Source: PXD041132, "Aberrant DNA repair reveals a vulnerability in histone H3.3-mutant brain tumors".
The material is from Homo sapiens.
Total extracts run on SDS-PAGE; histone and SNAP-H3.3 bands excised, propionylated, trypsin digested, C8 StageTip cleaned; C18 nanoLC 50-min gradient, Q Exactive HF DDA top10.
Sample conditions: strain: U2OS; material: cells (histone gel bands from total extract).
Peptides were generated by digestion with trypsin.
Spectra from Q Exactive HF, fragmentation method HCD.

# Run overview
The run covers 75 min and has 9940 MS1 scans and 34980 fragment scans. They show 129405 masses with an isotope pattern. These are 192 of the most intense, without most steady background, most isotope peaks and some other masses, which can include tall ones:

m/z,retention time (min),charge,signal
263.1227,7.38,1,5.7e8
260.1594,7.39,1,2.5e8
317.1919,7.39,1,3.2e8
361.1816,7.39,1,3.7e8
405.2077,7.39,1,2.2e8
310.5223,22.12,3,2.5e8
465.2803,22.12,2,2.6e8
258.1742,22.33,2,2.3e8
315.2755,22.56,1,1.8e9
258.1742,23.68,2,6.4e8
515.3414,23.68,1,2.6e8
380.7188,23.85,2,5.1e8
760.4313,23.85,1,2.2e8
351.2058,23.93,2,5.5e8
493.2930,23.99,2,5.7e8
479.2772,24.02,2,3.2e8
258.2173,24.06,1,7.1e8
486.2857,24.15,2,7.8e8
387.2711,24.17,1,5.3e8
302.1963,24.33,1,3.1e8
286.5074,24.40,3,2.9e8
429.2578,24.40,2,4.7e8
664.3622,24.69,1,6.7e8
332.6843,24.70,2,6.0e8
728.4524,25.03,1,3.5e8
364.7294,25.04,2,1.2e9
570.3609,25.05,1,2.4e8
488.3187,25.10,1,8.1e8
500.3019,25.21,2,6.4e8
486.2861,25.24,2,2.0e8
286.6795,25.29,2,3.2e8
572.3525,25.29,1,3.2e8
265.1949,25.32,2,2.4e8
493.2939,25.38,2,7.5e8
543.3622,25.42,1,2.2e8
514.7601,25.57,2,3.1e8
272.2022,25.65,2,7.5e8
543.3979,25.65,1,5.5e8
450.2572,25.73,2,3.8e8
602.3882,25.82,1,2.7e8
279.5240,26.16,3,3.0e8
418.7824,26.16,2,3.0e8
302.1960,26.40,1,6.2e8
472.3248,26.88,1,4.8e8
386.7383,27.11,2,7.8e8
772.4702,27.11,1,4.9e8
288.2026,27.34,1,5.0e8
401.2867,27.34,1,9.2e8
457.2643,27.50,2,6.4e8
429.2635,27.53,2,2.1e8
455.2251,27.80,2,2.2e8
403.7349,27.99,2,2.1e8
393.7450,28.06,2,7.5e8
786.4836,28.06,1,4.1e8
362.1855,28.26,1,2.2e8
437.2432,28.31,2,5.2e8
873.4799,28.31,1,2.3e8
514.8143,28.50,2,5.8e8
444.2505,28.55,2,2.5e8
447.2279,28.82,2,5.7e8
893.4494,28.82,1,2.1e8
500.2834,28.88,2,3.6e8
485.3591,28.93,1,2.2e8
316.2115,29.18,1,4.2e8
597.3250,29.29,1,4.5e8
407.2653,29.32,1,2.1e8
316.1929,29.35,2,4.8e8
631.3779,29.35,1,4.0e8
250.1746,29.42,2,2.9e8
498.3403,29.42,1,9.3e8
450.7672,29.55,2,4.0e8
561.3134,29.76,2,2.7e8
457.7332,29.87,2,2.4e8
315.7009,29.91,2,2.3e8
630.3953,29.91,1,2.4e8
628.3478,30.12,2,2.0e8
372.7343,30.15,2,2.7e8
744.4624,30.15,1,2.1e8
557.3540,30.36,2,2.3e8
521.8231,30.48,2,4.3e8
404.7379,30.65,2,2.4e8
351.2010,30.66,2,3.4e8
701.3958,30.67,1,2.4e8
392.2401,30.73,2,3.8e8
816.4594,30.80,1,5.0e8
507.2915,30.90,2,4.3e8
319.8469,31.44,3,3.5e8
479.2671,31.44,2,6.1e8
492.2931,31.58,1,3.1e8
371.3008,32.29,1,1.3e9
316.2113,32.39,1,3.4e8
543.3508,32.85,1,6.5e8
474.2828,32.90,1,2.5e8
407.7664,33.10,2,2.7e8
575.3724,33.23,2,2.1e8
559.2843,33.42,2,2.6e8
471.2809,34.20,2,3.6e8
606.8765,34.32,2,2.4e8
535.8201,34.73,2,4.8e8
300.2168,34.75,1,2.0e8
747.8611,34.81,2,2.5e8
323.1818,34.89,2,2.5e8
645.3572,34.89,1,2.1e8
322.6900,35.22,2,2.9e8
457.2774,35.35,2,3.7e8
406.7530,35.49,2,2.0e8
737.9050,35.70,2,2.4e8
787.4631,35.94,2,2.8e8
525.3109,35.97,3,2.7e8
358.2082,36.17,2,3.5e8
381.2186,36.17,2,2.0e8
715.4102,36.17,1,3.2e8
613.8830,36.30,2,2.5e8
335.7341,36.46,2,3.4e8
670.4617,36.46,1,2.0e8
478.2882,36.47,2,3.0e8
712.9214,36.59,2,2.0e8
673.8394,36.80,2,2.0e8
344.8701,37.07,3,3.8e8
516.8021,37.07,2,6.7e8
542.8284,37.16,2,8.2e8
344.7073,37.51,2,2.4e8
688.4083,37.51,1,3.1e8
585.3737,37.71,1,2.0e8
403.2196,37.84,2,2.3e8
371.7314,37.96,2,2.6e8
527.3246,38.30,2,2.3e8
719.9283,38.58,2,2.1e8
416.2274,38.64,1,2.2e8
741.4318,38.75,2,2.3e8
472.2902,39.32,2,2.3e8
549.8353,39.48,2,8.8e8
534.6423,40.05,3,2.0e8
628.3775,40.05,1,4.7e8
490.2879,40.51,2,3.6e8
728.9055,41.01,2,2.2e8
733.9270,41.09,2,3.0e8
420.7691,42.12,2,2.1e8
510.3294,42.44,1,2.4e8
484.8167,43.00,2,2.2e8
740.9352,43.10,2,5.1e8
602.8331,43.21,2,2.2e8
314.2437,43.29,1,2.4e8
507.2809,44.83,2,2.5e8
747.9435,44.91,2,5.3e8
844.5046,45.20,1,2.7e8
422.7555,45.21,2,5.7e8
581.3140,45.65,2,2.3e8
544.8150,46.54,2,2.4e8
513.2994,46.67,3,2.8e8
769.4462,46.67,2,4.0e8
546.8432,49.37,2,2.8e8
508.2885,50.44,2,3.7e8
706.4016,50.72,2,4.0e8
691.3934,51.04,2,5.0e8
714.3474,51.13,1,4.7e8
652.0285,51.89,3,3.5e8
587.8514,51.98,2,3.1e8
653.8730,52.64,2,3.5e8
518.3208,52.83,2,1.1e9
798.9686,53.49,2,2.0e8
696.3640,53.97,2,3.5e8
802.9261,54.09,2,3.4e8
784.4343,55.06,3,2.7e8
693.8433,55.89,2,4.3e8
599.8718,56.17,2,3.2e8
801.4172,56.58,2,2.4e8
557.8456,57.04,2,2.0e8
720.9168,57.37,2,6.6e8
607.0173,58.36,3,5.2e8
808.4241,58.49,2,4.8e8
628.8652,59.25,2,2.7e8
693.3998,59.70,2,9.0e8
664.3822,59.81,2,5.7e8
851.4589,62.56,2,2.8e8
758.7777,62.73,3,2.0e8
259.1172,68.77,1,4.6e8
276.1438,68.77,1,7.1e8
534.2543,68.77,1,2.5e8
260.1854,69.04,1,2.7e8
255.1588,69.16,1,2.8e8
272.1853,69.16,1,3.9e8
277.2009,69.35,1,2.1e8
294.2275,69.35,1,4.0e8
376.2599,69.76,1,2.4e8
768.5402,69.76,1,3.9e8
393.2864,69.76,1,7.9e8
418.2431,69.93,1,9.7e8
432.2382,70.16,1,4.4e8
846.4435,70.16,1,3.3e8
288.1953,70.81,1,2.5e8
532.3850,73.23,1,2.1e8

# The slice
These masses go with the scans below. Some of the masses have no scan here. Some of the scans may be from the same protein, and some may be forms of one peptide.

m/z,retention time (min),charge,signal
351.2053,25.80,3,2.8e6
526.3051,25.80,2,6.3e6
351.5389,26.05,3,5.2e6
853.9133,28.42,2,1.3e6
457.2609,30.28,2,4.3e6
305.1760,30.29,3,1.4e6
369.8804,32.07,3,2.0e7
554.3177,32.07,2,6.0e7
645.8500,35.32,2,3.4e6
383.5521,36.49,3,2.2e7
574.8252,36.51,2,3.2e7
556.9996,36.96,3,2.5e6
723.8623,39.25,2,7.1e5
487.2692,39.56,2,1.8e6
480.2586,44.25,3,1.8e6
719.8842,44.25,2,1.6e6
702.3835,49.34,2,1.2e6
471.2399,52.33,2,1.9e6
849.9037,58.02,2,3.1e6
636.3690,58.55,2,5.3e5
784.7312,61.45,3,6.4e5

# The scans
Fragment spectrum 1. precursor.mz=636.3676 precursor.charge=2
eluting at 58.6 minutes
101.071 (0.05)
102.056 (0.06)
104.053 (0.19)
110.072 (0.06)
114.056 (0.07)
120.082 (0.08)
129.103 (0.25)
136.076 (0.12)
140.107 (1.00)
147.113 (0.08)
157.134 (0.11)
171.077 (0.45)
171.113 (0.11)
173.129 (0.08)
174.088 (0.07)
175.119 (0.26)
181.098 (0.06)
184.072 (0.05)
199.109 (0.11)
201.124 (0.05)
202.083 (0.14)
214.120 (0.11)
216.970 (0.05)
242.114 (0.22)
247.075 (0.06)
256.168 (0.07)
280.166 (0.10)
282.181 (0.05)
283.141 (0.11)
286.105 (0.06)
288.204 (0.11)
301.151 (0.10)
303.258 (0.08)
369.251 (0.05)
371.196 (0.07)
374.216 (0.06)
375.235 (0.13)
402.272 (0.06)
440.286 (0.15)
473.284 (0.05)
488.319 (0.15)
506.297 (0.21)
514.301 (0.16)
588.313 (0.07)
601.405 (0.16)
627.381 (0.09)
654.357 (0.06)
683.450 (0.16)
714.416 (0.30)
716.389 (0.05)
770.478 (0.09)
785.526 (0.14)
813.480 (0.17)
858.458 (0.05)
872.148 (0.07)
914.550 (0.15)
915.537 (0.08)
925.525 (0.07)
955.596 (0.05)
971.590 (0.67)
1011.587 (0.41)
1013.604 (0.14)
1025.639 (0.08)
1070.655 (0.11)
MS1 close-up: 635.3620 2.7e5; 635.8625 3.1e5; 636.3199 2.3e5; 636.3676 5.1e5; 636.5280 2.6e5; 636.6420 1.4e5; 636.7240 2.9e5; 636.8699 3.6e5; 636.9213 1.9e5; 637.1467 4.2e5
Peak identities: {"y1+": 175.119, "y2+": 288.204, "y3+": 375.235, "y4+": 488.319, "y5+": 601.405, "y6+": 785.526, "y8+": 971.590, "y9+": 1070.655, "b2+": 202.083, "b3+": 301.151, "b2-H2O+": 184.072, "b3-H2O+": 283.141, "a2+": 174.088, "internal-GEK[+56.0262]": 371.196, "imm E": 102.056}
What it could be:
  NSVGEK[+56.0262]ILSLR [fairly high]

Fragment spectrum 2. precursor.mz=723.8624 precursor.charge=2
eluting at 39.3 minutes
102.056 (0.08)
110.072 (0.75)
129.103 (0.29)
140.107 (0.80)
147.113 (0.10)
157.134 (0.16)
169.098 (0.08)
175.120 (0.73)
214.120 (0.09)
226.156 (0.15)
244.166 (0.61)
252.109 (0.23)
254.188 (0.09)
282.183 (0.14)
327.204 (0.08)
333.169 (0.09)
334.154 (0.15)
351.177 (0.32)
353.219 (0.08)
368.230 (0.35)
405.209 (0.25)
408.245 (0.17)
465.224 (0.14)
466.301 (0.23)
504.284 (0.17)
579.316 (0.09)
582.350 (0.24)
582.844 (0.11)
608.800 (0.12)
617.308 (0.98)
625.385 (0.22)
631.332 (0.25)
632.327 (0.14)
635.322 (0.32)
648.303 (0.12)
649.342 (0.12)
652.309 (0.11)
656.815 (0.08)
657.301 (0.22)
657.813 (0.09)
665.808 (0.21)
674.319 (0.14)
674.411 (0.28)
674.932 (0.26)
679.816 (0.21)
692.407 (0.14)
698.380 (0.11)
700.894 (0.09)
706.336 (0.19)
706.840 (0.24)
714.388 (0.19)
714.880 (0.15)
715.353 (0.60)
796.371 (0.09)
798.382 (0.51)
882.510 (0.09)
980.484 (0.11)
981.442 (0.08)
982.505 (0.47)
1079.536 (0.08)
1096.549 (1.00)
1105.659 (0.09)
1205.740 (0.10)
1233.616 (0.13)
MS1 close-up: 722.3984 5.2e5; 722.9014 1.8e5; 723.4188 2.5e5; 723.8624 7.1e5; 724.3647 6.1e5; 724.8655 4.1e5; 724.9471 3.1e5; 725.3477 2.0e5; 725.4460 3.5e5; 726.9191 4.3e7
Peak identities: {"y1+": 175.120, "y3+": 405.209, "y4+": 504.284, "y5+": 635.322, "y6+": 798.382, "y7+": 982.505, "y8+": 1096.549, "y9+": 1233.616, "y9++": 617.308, "y10++": 674.319, "b2+": 214.120, "b3+": 351.177, "b4+": 465.224, "b5+": 649.342, "y8-NH3+": 1079.536, "y9-NH3++": 608.800, "y10-NH3++": 665.808, "b3-H2O+": 333.169, "b3-NH3+": 334.154, "b5-H2O+": 631.332, "b5-NH3+": 632.327, "prec-NH3++": 715.353, "internal-NH": 252.109, "imm E": 102.056, "imm H": 110.072}
What it could be:
  VNHNK[+56.0262]YMVTER [fairly high]

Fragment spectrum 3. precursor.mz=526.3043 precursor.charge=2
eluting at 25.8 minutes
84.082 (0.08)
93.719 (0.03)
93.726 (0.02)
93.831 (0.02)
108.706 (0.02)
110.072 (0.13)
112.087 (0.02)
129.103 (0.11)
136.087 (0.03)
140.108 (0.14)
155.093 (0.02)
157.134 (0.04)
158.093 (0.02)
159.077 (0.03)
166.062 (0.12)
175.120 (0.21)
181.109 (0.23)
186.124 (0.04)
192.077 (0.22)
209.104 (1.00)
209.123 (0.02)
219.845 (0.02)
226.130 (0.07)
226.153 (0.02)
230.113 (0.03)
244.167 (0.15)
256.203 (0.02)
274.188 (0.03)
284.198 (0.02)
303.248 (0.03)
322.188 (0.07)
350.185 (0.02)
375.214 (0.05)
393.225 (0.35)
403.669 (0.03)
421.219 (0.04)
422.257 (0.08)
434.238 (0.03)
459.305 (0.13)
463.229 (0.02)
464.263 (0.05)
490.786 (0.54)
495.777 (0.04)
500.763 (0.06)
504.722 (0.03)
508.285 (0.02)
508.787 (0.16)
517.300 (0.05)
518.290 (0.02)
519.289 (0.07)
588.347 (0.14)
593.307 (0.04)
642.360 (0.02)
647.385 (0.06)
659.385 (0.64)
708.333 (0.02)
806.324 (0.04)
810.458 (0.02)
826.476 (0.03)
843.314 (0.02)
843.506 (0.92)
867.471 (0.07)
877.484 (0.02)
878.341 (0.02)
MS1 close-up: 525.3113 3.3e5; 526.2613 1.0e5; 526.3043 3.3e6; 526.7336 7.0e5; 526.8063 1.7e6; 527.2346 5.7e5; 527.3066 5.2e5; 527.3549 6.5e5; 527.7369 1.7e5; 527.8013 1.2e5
Peak identities: {"y1+": 175.120, "y2+": 274.188, "y4+": 459.305, "y5+": 588.347, "y6+": 659.385, "y7+": 843.506, "y7++": 422.257, "y8++": 490.786, "b2+": 209.104, "b3+": 393.225, "b4+": 464.263, "b5+": 593.307, "b8+": 877.484, "y1-NH3+": 158.093, "y6-NH3+": 642.360, "y7-NH3+": 826.476, "b3-H2O+": 375.214, "a2+": 181.109, "prec-H2O++": 517.300, "internal-GK": 186.124, "internal-HK[+56.0262]": 322.188, "imm K-NH3": 84.082, "imm H": 110.072, "imm R-NH3": 112.087}
What it could be:
  AHK[+56.0262]AEGKVR [fairly high]

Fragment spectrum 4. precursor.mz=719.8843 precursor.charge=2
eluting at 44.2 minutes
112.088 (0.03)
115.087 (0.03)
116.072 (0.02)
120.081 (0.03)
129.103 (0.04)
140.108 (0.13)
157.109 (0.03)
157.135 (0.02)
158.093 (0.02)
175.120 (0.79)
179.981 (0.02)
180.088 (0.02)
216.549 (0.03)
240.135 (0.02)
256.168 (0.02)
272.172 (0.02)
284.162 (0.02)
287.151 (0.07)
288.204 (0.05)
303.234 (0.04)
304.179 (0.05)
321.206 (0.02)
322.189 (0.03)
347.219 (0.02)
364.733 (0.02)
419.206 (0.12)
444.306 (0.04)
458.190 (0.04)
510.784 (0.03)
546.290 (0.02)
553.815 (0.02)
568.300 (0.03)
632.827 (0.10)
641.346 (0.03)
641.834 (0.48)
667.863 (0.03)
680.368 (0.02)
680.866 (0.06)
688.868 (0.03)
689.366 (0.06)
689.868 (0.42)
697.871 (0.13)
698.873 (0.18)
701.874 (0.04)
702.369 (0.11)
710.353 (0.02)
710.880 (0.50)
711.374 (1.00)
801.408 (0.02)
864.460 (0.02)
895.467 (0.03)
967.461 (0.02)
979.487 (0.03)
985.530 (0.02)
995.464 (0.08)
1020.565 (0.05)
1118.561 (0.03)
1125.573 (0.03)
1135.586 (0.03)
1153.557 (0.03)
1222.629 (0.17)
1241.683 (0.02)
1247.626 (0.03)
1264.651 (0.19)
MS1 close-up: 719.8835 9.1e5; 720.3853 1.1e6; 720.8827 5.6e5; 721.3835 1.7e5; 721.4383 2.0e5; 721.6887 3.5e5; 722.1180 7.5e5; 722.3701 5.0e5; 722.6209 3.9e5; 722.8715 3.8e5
Peak identities: {"y1+": 175.120, "y3+": 444.306, "y8+": 1020.565, "y8++": 510.784, "y9+": 1135.586, "y9++": 568.300, "b2+": 304.179, "b3+": 419.206, "b8+": 995.464, "b10+": 1264.651, "b10++": 632.827, "y1-H2O+": 157.109, "y1-NH3+": 158.093, "y9-NH3+": 1118.561, "b2-NH3+": 287.151, "b10-NH3+": 1247.626, "prec-H2O++": 710.880, "prec-NH3++": 711.374, "imm R-NH3": 112.088, "imm F": 120.081}
What it could be:
  FRDAFTQELRR [fairly high]

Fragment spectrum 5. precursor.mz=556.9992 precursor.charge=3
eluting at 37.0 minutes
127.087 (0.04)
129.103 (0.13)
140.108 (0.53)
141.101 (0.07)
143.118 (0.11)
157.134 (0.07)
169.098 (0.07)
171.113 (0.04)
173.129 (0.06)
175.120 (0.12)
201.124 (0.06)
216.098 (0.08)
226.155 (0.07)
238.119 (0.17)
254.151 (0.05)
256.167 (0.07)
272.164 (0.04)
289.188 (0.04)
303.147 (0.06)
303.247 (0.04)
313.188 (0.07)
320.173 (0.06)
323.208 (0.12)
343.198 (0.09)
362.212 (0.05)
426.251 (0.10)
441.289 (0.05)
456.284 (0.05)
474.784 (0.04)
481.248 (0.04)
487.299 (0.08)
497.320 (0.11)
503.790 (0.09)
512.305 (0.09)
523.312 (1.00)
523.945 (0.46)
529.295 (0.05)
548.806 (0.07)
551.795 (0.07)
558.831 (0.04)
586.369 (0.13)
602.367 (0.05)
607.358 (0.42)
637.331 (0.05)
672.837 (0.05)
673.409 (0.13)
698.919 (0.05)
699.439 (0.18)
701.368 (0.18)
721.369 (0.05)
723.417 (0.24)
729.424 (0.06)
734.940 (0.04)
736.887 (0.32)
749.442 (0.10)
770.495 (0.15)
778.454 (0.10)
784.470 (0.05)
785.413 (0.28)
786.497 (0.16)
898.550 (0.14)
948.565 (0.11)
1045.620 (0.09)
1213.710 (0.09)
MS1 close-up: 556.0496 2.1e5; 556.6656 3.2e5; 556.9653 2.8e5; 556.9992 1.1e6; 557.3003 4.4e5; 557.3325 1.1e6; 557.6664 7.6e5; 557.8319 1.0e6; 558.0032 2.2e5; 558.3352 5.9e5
Peak identities: {"y4+": 497.320, "y6+": 723.417, "y6++": 362.212, "y8+": 948.565, "y8++": 474.784, "y9+": 1045.620, "y9++": 523.312, "y10++": 558.831, "y11+": 1213.710, "y11++": 607.358, "y13++": 734.940, "y14++": 778.454, "b2+": 201.124, "b3+": 272.164, "b4+": 456.284, "y1-H2O+": 129.103, "y2-H2O+": 226.155, "b3-H2O+": 254.151, "a2+": 173.129, "internal-PPK": 323.208, "internal-SAK[+56.0262]": 343.198}
What it could be:
  LSAK[+56.0262]PAPPKPEPRPK [fairly high]

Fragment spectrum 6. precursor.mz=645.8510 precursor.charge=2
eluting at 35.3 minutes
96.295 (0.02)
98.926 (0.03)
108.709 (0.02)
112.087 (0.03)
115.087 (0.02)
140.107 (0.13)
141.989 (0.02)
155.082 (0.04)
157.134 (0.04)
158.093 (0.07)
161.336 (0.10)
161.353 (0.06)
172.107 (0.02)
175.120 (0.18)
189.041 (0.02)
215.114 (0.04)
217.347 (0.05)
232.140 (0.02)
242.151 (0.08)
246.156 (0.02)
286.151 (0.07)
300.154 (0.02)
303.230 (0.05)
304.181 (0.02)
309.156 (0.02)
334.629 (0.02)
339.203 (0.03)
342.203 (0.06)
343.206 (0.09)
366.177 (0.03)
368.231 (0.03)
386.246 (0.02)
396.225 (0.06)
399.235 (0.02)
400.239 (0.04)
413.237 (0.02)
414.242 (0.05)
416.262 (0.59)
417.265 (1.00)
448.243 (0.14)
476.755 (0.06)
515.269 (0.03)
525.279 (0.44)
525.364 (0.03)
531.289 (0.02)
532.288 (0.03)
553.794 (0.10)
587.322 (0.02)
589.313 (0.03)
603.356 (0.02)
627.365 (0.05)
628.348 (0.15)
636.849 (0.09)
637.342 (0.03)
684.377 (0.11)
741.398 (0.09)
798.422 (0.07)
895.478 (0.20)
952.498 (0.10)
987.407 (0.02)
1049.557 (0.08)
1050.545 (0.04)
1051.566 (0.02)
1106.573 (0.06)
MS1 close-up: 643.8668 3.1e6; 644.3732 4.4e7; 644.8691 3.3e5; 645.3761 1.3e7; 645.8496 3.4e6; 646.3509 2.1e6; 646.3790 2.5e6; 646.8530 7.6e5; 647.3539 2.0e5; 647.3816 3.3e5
Peak identities: {"y1+": 175.120, "y2+": 246.156, "y7+": 587.322, "y8+": 684.377, "y9+": 741.398, "y10+": 798.422, "y11+": 895.478, "y11++": 448.243, "y12+": 952.498, "y12++": 476.755, "y13+": 1049.557, "y13++": 525.279, "y14+": 1106.573, "y14++": 553.794, "b2+": 242.151, "b3+": 339.203, "b4+": 396.225, "y1-NH3+": 158.093, "b6-H2O+": 532.288, "b7-H2O+": 589.313, "a1+": 157.134, "a4+": 368.231, "prec-H2O++": 636.849, "prec-NH3++": 637.342, "internal-GPGP": 309.156, "internal-PGPGG": 366.177, "imm R-NH3": 112.087}
What it could be:
  K[+56.0262]GPGPGGPGGAGVAR [fairly high]

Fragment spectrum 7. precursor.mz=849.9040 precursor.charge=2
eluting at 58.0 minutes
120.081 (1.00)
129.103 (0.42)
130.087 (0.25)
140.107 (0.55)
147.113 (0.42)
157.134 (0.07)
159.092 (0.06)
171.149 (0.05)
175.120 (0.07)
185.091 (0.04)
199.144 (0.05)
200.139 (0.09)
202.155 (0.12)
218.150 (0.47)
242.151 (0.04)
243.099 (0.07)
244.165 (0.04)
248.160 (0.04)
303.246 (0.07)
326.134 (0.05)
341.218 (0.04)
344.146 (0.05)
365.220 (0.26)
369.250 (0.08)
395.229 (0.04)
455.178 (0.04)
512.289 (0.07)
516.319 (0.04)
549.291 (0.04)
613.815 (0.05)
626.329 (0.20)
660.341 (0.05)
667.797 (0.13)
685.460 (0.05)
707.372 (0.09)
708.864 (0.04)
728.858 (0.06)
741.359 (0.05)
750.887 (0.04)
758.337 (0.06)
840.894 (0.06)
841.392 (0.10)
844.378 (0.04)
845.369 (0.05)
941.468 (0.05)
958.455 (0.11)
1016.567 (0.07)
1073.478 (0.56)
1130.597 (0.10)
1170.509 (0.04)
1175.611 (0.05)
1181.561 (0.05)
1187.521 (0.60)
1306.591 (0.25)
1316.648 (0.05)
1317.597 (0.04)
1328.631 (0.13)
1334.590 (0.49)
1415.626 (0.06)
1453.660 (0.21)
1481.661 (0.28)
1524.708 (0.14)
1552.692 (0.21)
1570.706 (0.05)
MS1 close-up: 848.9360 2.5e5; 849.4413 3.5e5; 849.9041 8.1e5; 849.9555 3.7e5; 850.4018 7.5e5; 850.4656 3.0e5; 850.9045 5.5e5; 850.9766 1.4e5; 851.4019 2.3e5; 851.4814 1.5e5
Peak identities: {"y1+": 147.113, "y2+": 218.150, "y3+": 365.220, "y4+": 512.289, "y5+": 626.329, "y6+": 741.359, "y8+": 941.468, "y9++": 549.291, "y10++": 613.815, "y12++": 728.858, "b2+": 243.099, "b3+": 344.146, "b6+": 758.337, "b7+": 845.369, "b8+": 958.455, "b9+": 1073.478, "b10+": 1187.521, "b11+": 1334.590, "b11++": 667.797, "b12+": 1481.661, "b13+": 1552.692, "y1-H2O+": 129.103, "y1-NH3+": 130.087, "y2-H2O+": 200.139, "b3-H2O+": 326.134, "b4-H2O+": 455.178, "a11+": 1306.591, "a12+": 1453.660, "a13+": 1524.708, "prec-H2O++": 840.894, "prec-NH3++": 841.392, "imm F": 120.081}
What it could be:
  [+42.0106]-AETEERSLDNFFAK [high]

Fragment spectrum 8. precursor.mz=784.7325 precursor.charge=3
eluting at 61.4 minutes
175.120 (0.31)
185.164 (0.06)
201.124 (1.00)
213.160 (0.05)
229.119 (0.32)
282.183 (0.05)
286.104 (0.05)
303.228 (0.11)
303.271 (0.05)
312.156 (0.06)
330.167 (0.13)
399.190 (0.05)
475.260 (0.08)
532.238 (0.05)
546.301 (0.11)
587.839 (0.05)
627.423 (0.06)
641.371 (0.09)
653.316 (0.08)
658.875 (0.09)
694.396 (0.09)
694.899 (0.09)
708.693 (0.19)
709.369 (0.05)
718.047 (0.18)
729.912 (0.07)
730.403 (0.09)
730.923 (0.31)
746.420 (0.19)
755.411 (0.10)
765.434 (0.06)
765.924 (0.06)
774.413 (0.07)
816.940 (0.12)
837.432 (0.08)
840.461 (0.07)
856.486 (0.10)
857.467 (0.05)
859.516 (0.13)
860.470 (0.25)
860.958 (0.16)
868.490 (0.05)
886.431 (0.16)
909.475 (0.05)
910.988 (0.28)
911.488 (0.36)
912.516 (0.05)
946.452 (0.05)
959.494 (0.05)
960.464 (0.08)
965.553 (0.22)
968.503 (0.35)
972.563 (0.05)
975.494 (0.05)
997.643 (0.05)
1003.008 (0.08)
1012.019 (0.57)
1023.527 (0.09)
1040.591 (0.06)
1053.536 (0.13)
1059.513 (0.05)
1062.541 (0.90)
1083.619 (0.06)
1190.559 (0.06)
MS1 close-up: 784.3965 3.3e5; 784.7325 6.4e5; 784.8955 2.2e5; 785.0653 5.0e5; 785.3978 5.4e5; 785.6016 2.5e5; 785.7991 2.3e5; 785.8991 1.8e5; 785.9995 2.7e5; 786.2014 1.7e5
Peak identities: {"y1+": 175.120, "y4+": 475.260, "y5+": 546.301, "y7+": 746.420, "y13++": 730.923, "y15++": 816.940, "y16++": 860.470, "y17++": 910.988, "y18++": 968.503, "y19++": 1012.019, "y20++": 1062.541, "y20+++": 708.693, "b2+": 229.119, "b3+": 330.167, "y6-H2O+": 641.371, "y18-H2O++": 959.494, "y19-H2O++": 1003.008, "y20-H2O++": 1053.536, "b3-H2O+": 312.156, "b4-H2O+": 399.190, "a2+": 201.124, "y17++ isotope": 911.488}
What it could be:
  DITSDTSGDFRNALLSLAKGDR [high]

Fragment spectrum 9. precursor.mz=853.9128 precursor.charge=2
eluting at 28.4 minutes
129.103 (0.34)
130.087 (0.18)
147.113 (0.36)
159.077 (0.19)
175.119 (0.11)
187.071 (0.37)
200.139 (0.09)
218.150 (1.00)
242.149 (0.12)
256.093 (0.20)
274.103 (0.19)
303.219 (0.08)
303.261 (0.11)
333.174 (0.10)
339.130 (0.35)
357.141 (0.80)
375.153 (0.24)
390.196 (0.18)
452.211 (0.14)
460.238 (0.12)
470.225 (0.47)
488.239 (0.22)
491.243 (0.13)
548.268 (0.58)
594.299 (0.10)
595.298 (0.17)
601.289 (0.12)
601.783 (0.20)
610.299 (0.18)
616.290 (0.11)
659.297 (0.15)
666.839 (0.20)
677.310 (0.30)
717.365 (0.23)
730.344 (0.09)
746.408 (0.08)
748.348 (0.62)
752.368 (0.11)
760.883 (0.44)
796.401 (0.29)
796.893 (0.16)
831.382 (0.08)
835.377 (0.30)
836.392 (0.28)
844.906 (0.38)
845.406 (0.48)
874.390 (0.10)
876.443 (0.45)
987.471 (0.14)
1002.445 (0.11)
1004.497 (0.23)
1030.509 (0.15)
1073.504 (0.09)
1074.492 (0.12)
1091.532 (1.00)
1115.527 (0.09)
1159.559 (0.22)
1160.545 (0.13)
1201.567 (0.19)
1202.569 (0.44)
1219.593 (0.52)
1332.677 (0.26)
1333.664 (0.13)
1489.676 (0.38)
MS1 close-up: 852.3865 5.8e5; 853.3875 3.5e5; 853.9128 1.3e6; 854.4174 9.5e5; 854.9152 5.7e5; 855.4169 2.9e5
Peak identities: {"y1+": 147.113, "y2+": 218.150, "y3+": 333.174, "y4+": 390.196, "y5+": 491.243, "y6+": 548.268, "y7+": 677.310, "y8+": 748.348, "y9+": 876.443, "y10+": 1004.497, "y11+": 1091.532, "y12+": 1219.593, "y12++": 610.299, "y13+": 1332.677, "y13++": 666.839, "y14++": 717.365, "y15++": 760.883, "y16++": 796.401, "b2+": 187.071, "b3+": 274.103, "b4+": 375.153, "b5+": 488.239, "b6+": 616.290, "b8+": 831.382, "b10+": 1030.509, "b11+": 1159.559, "b15+": 1489.676, "y1-H2O+": 129.103, "y1-NH3+": 130.087, "y2-H2O+": 200.139, "y7-H2O+": 659.297, "y8-H2O+": 730.344, "y10-NH3+": 987.471, "y12-NH3+": 1202.569, "y12-H2O++": 601.289, "y12-NH3++": 601.783, "y15-NH3++": 752.368, "b3-H2O+": 256.093, "b4-H2O+": 357.141, "b5-H2O+": 470.225, "a2+": 159.077, "a5+": 460.238, "prec-H2O++": 844.906, "prec-NH3++": 845.406, "internal-LQ": 242.149}
What it could be:
  DASTLQSQKAEGTGDAK [high]

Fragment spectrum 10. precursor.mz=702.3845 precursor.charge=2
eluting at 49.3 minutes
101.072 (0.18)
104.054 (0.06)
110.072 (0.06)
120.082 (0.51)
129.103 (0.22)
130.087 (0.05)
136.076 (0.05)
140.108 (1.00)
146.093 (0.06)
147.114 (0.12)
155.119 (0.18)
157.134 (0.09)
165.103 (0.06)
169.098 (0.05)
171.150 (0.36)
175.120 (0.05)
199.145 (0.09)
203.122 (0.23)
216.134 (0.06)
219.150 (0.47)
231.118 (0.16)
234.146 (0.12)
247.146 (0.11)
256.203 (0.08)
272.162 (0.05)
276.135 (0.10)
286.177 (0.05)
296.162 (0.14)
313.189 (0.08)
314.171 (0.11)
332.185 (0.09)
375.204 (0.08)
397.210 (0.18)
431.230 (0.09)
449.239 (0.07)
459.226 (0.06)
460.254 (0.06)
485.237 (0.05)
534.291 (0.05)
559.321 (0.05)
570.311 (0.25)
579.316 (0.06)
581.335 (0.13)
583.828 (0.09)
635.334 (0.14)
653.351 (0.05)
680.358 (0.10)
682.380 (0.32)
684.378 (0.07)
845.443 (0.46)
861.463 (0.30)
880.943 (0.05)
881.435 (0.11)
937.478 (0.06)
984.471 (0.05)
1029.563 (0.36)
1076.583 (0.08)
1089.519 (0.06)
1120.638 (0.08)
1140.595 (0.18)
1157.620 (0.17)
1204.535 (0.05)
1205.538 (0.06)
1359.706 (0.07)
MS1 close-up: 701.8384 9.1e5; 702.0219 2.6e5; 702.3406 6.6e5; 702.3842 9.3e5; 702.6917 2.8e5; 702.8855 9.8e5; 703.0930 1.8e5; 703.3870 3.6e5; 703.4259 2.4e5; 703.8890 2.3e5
Peak identities: {"y1+": 147.114, "y2+": 234.146, "y3+": 397.210, "y4+": 581.335, "y5+": 682.380, "y6+": 845.443, "y7+": 1029.563, "y8+": 1157.620, "y8++": 579.316, "b2+": 247.146, "b3+": 375.204, "b4+": 559.321, "y1-H2O+": 129.103, "y1-NH3+": 130.087, "y2-H2O+": 216.134, "y8-NH3+": 1140.595, "y8-H2O++": 570.311, "a2+": 219.150, "internal-FQ": 276.135, "internal-TK[+56.0262]": 286.177, "internal-QK[+56.0262]": 313.189, "internal-K[+56.0262]YT-H2O": 431.230, "internal-K[+56.0262]YT": 449.239, "internal-FQK[+56.0262]": 460.254, "imm Q": 101.072, "imm F": 120.082, "imm Y": 136.076}
What it could be:
  VFQK[+56.0262]YTK[+56.0262]YSK [fairly high]

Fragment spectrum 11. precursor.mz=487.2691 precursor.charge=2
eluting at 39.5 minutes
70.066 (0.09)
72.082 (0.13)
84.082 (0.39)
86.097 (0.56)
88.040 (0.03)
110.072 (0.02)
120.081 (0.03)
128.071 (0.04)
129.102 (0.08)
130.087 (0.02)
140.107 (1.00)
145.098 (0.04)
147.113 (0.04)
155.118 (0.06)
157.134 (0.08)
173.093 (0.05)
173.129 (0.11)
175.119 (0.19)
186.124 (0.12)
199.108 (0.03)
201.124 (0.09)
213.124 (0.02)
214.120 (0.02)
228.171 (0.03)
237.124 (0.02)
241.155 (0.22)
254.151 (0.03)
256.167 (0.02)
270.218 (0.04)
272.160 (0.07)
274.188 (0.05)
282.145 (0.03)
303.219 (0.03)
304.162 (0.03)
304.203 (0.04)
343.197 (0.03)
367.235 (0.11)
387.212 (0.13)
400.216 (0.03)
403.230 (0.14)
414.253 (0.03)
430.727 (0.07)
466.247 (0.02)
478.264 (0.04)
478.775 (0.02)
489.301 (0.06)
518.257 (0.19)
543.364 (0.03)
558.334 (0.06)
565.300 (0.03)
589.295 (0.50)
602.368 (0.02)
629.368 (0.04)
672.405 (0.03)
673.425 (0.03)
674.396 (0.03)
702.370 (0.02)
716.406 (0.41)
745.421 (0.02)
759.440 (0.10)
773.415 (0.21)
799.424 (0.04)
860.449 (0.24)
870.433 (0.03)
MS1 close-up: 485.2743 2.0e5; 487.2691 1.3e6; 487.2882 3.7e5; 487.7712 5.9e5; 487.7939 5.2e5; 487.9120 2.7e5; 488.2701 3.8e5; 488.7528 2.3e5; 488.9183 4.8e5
Peak identities: {"y1+": 175.119, "y2+": 304.162, "y3+": 403.230, "y4+": 518.257, "y5+": 589.295, "y6+": 773.415, "y6++": 387.212, "y7+": 860.449, "y7++": 430.727, "b2+": 201.124, "b7+": 799.424, "b7++": 400.216, "b3-H2O+": 367.235, "a2+": 173.129, "prec-H2O++": 478.264, "internal-K[+56.0262]A-CO": 228.171, "internal-SK[+56.0262]-H2O": 254.151, "internal-K[+56.0262]A": 256.167, "internal-SK[+56.0262]": 272.160, "internal-SK[+56.0262]A": 343.197, "imm V": 72.082, "imm L/I": 86.097, "imm D": 88.040}
What it could be:
  LSK[+56.0262]ADVER [fairly high]

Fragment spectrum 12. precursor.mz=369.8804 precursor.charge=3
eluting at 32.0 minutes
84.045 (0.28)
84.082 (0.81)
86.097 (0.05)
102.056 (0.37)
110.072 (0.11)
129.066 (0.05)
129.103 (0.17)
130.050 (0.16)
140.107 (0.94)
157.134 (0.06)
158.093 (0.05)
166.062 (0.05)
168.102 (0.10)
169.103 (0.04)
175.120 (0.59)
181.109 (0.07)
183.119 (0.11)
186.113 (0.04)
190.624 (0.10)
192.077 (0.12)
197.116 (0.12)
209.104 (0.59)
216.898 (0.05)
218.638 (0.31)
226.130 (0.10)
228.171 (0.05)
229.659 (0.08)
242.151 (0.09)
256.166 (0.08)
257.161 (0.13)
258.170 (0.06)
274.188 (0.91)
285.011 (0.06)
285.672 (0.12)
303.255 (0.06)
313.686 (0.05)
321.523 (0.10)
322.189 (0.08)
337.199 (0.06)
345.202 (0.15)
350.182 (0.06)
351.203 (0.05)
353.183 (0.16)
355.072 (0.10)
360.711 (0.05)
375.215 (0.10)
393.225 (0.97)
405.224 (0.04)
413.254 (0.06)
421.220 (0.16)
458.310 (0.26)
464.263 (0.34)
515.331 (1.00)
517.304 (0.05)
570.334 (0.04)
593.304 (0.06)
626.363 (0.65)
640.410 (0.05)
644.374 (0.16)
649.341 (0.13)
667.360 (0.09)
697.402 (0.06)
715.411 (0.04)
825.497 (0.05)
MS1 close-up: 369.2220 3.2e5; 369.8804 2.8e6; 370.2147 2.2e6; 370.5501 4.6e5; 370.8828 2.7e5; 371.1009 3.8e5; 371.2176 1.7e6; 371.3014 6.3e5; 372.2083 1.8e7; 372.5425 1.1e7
Compared with scan 3, the neutral mass is about 56.03 Da heavier. Shared peaks include that scan's b2+, b3+, b4+, b5+, y1+ and y2+. Moved by the same mass: scan 3's y4+ to 515.331, y5+ to 644.374, y6+ to 715.411.
Peak identities: {"y1+": 175.120, "y2+": 274.188, "y3+": 458.310, "y3++": 229.659, "y4+": 515.331, "y4++": 258.170, "y5+": 644.374, "y6+": 715.411, "b2+": 209.104, "b3+": 393.225, "b3++": 197.116, "b4+": 464.263, "b5+": 593.304, "y1-NH3+": 158.093, "y2-NH3+": 257.161, "y5-H2O+": 626.363, "y5-H2O++": 313.686, "y6-H2O+": 697.402, "b3-H2O+": 375.215, "a2+": 181.109, "internal-K[+56.0262]A-CO": 228.171, "internal-GK[+56.0262]": 242.151, "internal-K[+56.0262]A": 256.166, "internal-HK[+56.0262]": 322.189, "imm E-H2O": 84.045, "imm E": 102.056, "imm H": 110.072}
What it could be:
  AHK[+56.0262]AEGK[+56.0262]VR [fairly high]

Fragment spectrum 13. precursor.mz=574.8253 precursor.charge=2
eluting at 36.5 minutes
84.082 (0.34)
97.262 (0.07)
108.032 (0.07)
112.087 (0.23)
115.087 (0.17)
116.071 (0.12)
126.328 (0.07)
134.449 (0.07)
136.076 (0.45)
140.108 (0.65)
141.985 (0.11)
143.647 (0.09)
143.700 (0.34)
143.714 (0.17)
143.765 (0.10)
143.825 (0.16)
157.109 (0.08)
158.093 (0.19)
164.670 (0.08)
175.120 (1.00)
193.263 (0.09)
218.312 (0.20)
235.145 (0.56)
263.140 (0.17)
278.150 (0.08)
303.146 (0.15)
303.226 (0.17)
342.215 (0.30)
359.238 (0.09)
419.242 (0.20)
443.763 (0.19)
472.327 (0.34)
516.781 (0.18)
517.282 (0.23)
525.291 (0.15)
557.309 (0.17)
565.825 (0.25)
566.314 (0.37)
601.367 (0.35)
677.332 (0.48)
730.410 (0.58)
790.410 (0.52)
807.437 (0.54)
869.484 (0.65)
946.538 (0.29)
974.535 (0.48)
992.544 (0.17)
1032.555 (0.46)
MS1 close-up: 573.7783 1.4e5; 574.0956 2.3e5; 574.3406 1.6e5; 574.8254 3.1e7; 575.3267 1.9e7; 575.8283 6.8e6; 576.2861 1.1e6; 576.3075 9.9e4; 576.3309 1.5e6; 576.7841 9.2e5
Peak identities: {"y1+": 175.120, "y2+": 359.238, "y3+": 472.327, "y4+": 601.367, "y5+": 730.410, "y6++": 443.763, "y7++": 525.291, "b2+": 263.140, "b3+": 419.242, "b5+": 677.332, "b6+": 790.410, "b7+": 974.535, "y1-H2O+": 157.109, "y1-NH3+": 158.093, "y2-NH3+": 342.215, "y6-NH3+": 869.484, "y7-NH3+": 1032.555, "y7-NH3++": 516.781, "a2+": 235.145, "a7+": 946.538, "prec-H2O++": 565.825, "prec-NH3++": 566.314, "imm R-NH3": 112.087, "imm Y": 136.076}
What it could be:
  VYREELK[+56.0262]R [fairly high]

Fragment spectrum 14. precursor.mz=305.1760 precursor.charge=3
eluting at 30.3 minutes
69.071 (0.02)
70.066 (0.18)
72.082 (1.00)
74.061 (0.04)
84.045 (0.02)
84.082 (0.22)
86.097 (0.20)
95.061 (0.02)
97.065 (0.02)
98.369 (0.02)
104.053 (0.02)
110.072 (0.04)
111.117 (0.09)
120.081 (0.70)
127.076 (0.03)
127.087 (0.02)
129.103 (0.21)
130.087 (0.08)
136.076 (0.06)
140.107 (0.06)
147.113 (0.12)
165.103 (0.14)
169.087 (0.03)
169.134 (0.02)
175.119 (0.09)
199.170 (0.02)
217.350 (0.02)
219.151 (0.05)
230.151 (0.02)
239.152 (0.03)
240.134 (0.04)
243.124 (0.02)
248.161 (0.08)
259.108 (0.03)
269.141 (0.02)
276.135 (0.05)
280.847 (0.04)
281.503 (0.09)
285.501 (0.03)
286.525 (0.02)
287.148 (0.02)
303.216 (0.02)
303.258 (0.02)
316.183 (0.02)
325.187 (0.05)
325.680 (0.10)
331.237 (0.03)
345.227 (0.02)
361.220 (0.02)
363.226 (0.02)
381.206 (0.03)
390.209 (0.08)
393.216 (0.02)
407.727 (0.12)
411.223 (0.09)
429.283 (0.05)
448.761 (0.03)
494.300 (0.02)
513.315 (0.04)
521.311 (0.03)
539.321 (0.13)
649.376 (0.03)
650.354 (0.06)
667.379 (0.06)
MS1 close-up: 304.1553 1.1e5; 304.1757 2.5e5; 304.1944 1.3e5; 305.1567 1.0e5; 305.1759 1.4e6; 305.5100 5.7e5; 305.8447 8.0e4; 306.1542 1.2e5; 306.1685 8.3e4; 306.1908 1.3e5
Against scan 10, the neutral mass is about 490.25 Da lighter. Recurring here: scan 10's y1+. Moved by the same mass: scan 10's y7+ to 539.321 (y4+ here), y8+ to 667.379 (y5+ here).
Peak identities: {"y1+": 147.113, "y1++": 74.061, "y2+": 248.161, "y3+": 411.223, "y4+": 539.321, "y5+": 667.379, "y6++": 407.727, "y1-H2O+": 129.103, "y1-NH3+": 130.087, "y2-H2O+": 230.151, "y3-H2O+": 393.216, "y4-H2O+": 521.311, "y5-H2O+": 649.376, "y5-NH3+": 650.354, "y5-H2O++": 325.187, "y5-NH3++": 325.680, "a2+": 219.151, "internal-FQ": 276.135, "imm V": 72.082, "imm Q-NH3": 84.045, "imm K-NH3": 84.082, "imm F": 120.081, "imm Y": 136.076}
What it could be:
  VFQKYTK [high]

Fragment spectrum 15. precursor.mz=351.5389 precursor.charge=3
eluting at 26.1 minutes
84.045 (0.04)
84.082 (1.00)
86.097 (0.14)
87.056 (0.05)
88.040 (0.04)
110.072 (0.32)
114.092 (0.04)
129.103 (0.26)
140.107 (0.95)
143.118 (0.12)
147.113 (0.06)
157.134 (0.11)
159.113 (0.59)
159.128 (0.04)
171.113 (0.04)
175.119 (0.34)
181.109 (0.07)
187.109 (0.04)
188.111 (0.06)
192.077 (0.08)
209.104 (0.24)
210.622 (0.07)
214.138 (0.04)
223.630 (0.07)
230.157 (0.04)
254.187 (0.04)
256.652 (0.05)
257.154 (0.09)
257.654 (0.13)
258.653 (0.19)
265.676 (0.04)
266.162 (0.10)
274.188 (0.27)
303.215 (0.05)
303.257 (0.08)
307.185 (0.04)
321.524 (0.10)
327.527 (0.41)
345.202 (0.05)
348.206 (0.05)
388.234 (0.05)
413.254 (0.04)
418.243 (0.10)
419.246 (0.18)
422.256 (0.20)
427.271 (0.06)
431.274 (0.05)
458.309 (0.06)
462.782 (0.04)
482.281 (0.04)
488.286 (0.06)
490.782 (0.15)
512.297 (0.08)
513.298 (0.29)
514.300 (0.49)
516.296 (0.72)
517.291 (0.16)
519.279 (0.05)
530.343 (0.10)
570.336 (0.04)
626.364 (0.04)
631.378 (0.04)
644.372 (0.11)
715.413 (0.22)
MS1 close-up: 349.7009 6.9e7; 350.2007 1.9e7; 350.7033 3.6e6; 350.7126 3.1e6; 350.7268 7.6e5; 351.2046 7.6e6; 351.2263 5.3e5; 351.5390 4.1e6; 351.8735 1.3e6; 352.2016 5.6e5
Peak identities: {"y1+": 175.119, "y2+": 274.188, "y3+": 458.309, "y5+": 644.372, "y6+": 715.413, "y7++": 422.256, "y8++": 490.782, "y8+++": 327.527, "b2+": 209.104, "y5-H2O+": 626.364, "y7-H2O++": 413.254, "a2+": 181.109, "prec-H2O+++": 345.202, "imm E-H2O": 84.045, "imm K-NH3": 84.082, "imm H": 110.072}
What it could be:
  AHKAEGK[+56.0262]VR with an M+1 precursor [fairly high]

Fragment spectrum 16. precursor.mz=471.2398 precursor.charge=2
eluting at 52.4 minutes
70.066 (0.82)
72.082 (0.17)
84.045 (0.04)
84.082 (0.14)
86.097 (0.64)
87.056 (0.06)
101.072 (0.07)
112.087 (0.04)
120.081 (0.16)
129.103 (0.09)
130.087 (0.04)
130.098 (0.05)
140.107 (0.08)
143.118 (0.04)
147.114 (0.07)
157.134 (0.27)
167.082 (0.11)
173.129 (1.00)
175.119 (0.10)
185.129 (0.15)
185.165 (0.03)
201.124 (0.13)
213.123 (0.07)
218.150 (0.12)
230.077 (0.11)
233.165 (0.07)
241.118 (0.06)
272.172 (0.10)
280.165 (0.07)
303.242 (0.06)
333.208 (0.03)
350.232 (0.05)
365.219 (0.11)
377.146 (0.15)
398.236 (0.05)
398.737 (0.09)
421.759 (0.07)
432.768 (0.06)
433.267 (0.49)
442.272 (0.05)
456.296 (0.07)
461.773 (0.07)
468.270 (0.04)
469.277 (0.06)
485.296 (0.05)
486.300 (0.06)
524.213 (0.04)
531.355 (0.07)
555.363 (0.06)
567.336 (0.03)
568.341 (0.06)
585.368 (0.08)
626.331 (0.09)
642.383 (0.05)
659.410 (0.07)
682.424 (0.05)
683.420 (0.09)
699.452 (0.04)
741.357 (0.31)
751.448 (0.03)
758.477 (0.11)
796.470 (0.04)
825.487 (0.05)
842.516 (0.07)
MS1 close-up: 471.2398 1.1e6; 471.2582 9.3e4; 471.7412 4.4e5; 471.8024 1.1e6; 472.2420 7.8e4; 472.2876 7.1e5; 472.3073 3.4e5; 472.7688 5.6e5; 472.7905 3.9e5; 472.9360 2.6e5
Compared with scan 7, this peptide measures about 757.33 Da lighter. Recurring here: scan 7's y1+, y2+, y3+, y5+ and y6+. Moved by the same mass: scan 7's b8+ to 201.124 (b2+ here).
Peak identities: {"y1+": 147.114, "y2+": 218.150, "y3+": 365.219, "y5+": 626.331, "y6+": 741.357, "b2+": 201.124, "y1-H2O+": 129.103, "y1-NH3+": 130.087, "a2+": 173.129, "internal-DNF": 377.146, "internal-DNFF": 524.213, "imm K-NH3": 84.082, "imm L/I": 86.097, "imm N": 87.056, "imm F": 120.081}
What it could be:
  SLDNFFAK [high]

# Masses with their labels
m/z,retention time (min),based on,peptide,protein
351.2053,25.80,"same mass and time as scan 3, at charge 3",AHK[+56.0262]AEGKVR,PRDX5
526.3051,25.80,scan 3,AHK[+56.0262]AEGKVR,PRDX5
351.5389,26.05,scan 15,AHKAEGK[+56.0262]VR with an M+1 precursor,PRDX5
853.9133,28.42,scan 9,DASTLQSQKAEGTGDAK,HMGN4
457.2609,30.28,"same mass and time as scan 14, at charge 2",VFQKYTK,ANXA1
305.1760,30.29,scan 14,VFQKYTK,ANXA1
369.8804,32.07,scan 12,AHK[+56.0262]AEGK[+56.0262]VR,PRDX5
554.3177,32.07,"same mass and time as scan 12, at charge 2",AHK[+56.0262]AEGK[+56.0262]VR,PRDX5
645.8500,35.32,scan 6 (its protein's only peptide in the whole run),K[+56.0262]GPGPGGPGGAGVAR,NRGN (rests on one peptide)
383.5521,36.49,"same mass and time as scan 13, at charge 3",VYREELK[+56.0262]R,ANXA1
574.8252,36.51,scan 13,VYREELK[+56.0262]R,ANXA1
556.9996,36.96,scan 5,LSAK[+56.0262]PAPPKPEPRPK,HMGN4
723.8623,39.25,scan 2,VNHNK[+56.0262]YMVTER,PLD3
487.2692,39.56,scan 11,LSK[+56.0262]ADVER,PSMD11
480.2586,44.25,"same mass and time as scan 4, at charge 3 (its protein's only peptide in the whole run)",FRDAFTQELRR,NCBP2AS2 (rests on one peptide)
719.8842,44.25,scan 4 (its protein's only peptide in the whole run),FRDAFTQELRR,NCBP2AS2 (rests on one peptide)
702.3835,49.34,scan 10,VFQK[+56.0262]YTK[+56.0262]YSK,ANXA1
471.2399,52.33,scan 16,SLDNFFAK,CDV3
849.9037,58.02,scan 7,[+42.0106]-AETEERSLDNFFAK,CDV3
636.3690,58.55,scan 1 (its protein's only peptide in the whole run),NSVGEK[+56.0262]ILSLR,TARBP2 (rests on one peptide)
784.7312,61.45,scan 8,DITSDTSGDFRNALLSLAKGDR,ANXA1

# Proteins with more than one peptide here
- Scans 5 and 9: 2 peptides of High mobility group nucleosome-binding domain-containing protein 4 (HMGN4, O00479). These scans cover residues 28-42 and 74-90 of its 90 residues.
- Scans 7 and 16: 2 peptides of Protein CDV3 homolog (CDV3, Q9UKY7). These scans cover residues 2-15 of its 258 residues.
- Scans 8, 10, 13 and 14: 4 peptides of Annexin A1 (ANXA1, P04083). These scans cover residues 155-162, 167-188 and 236-245 of its 346 residues.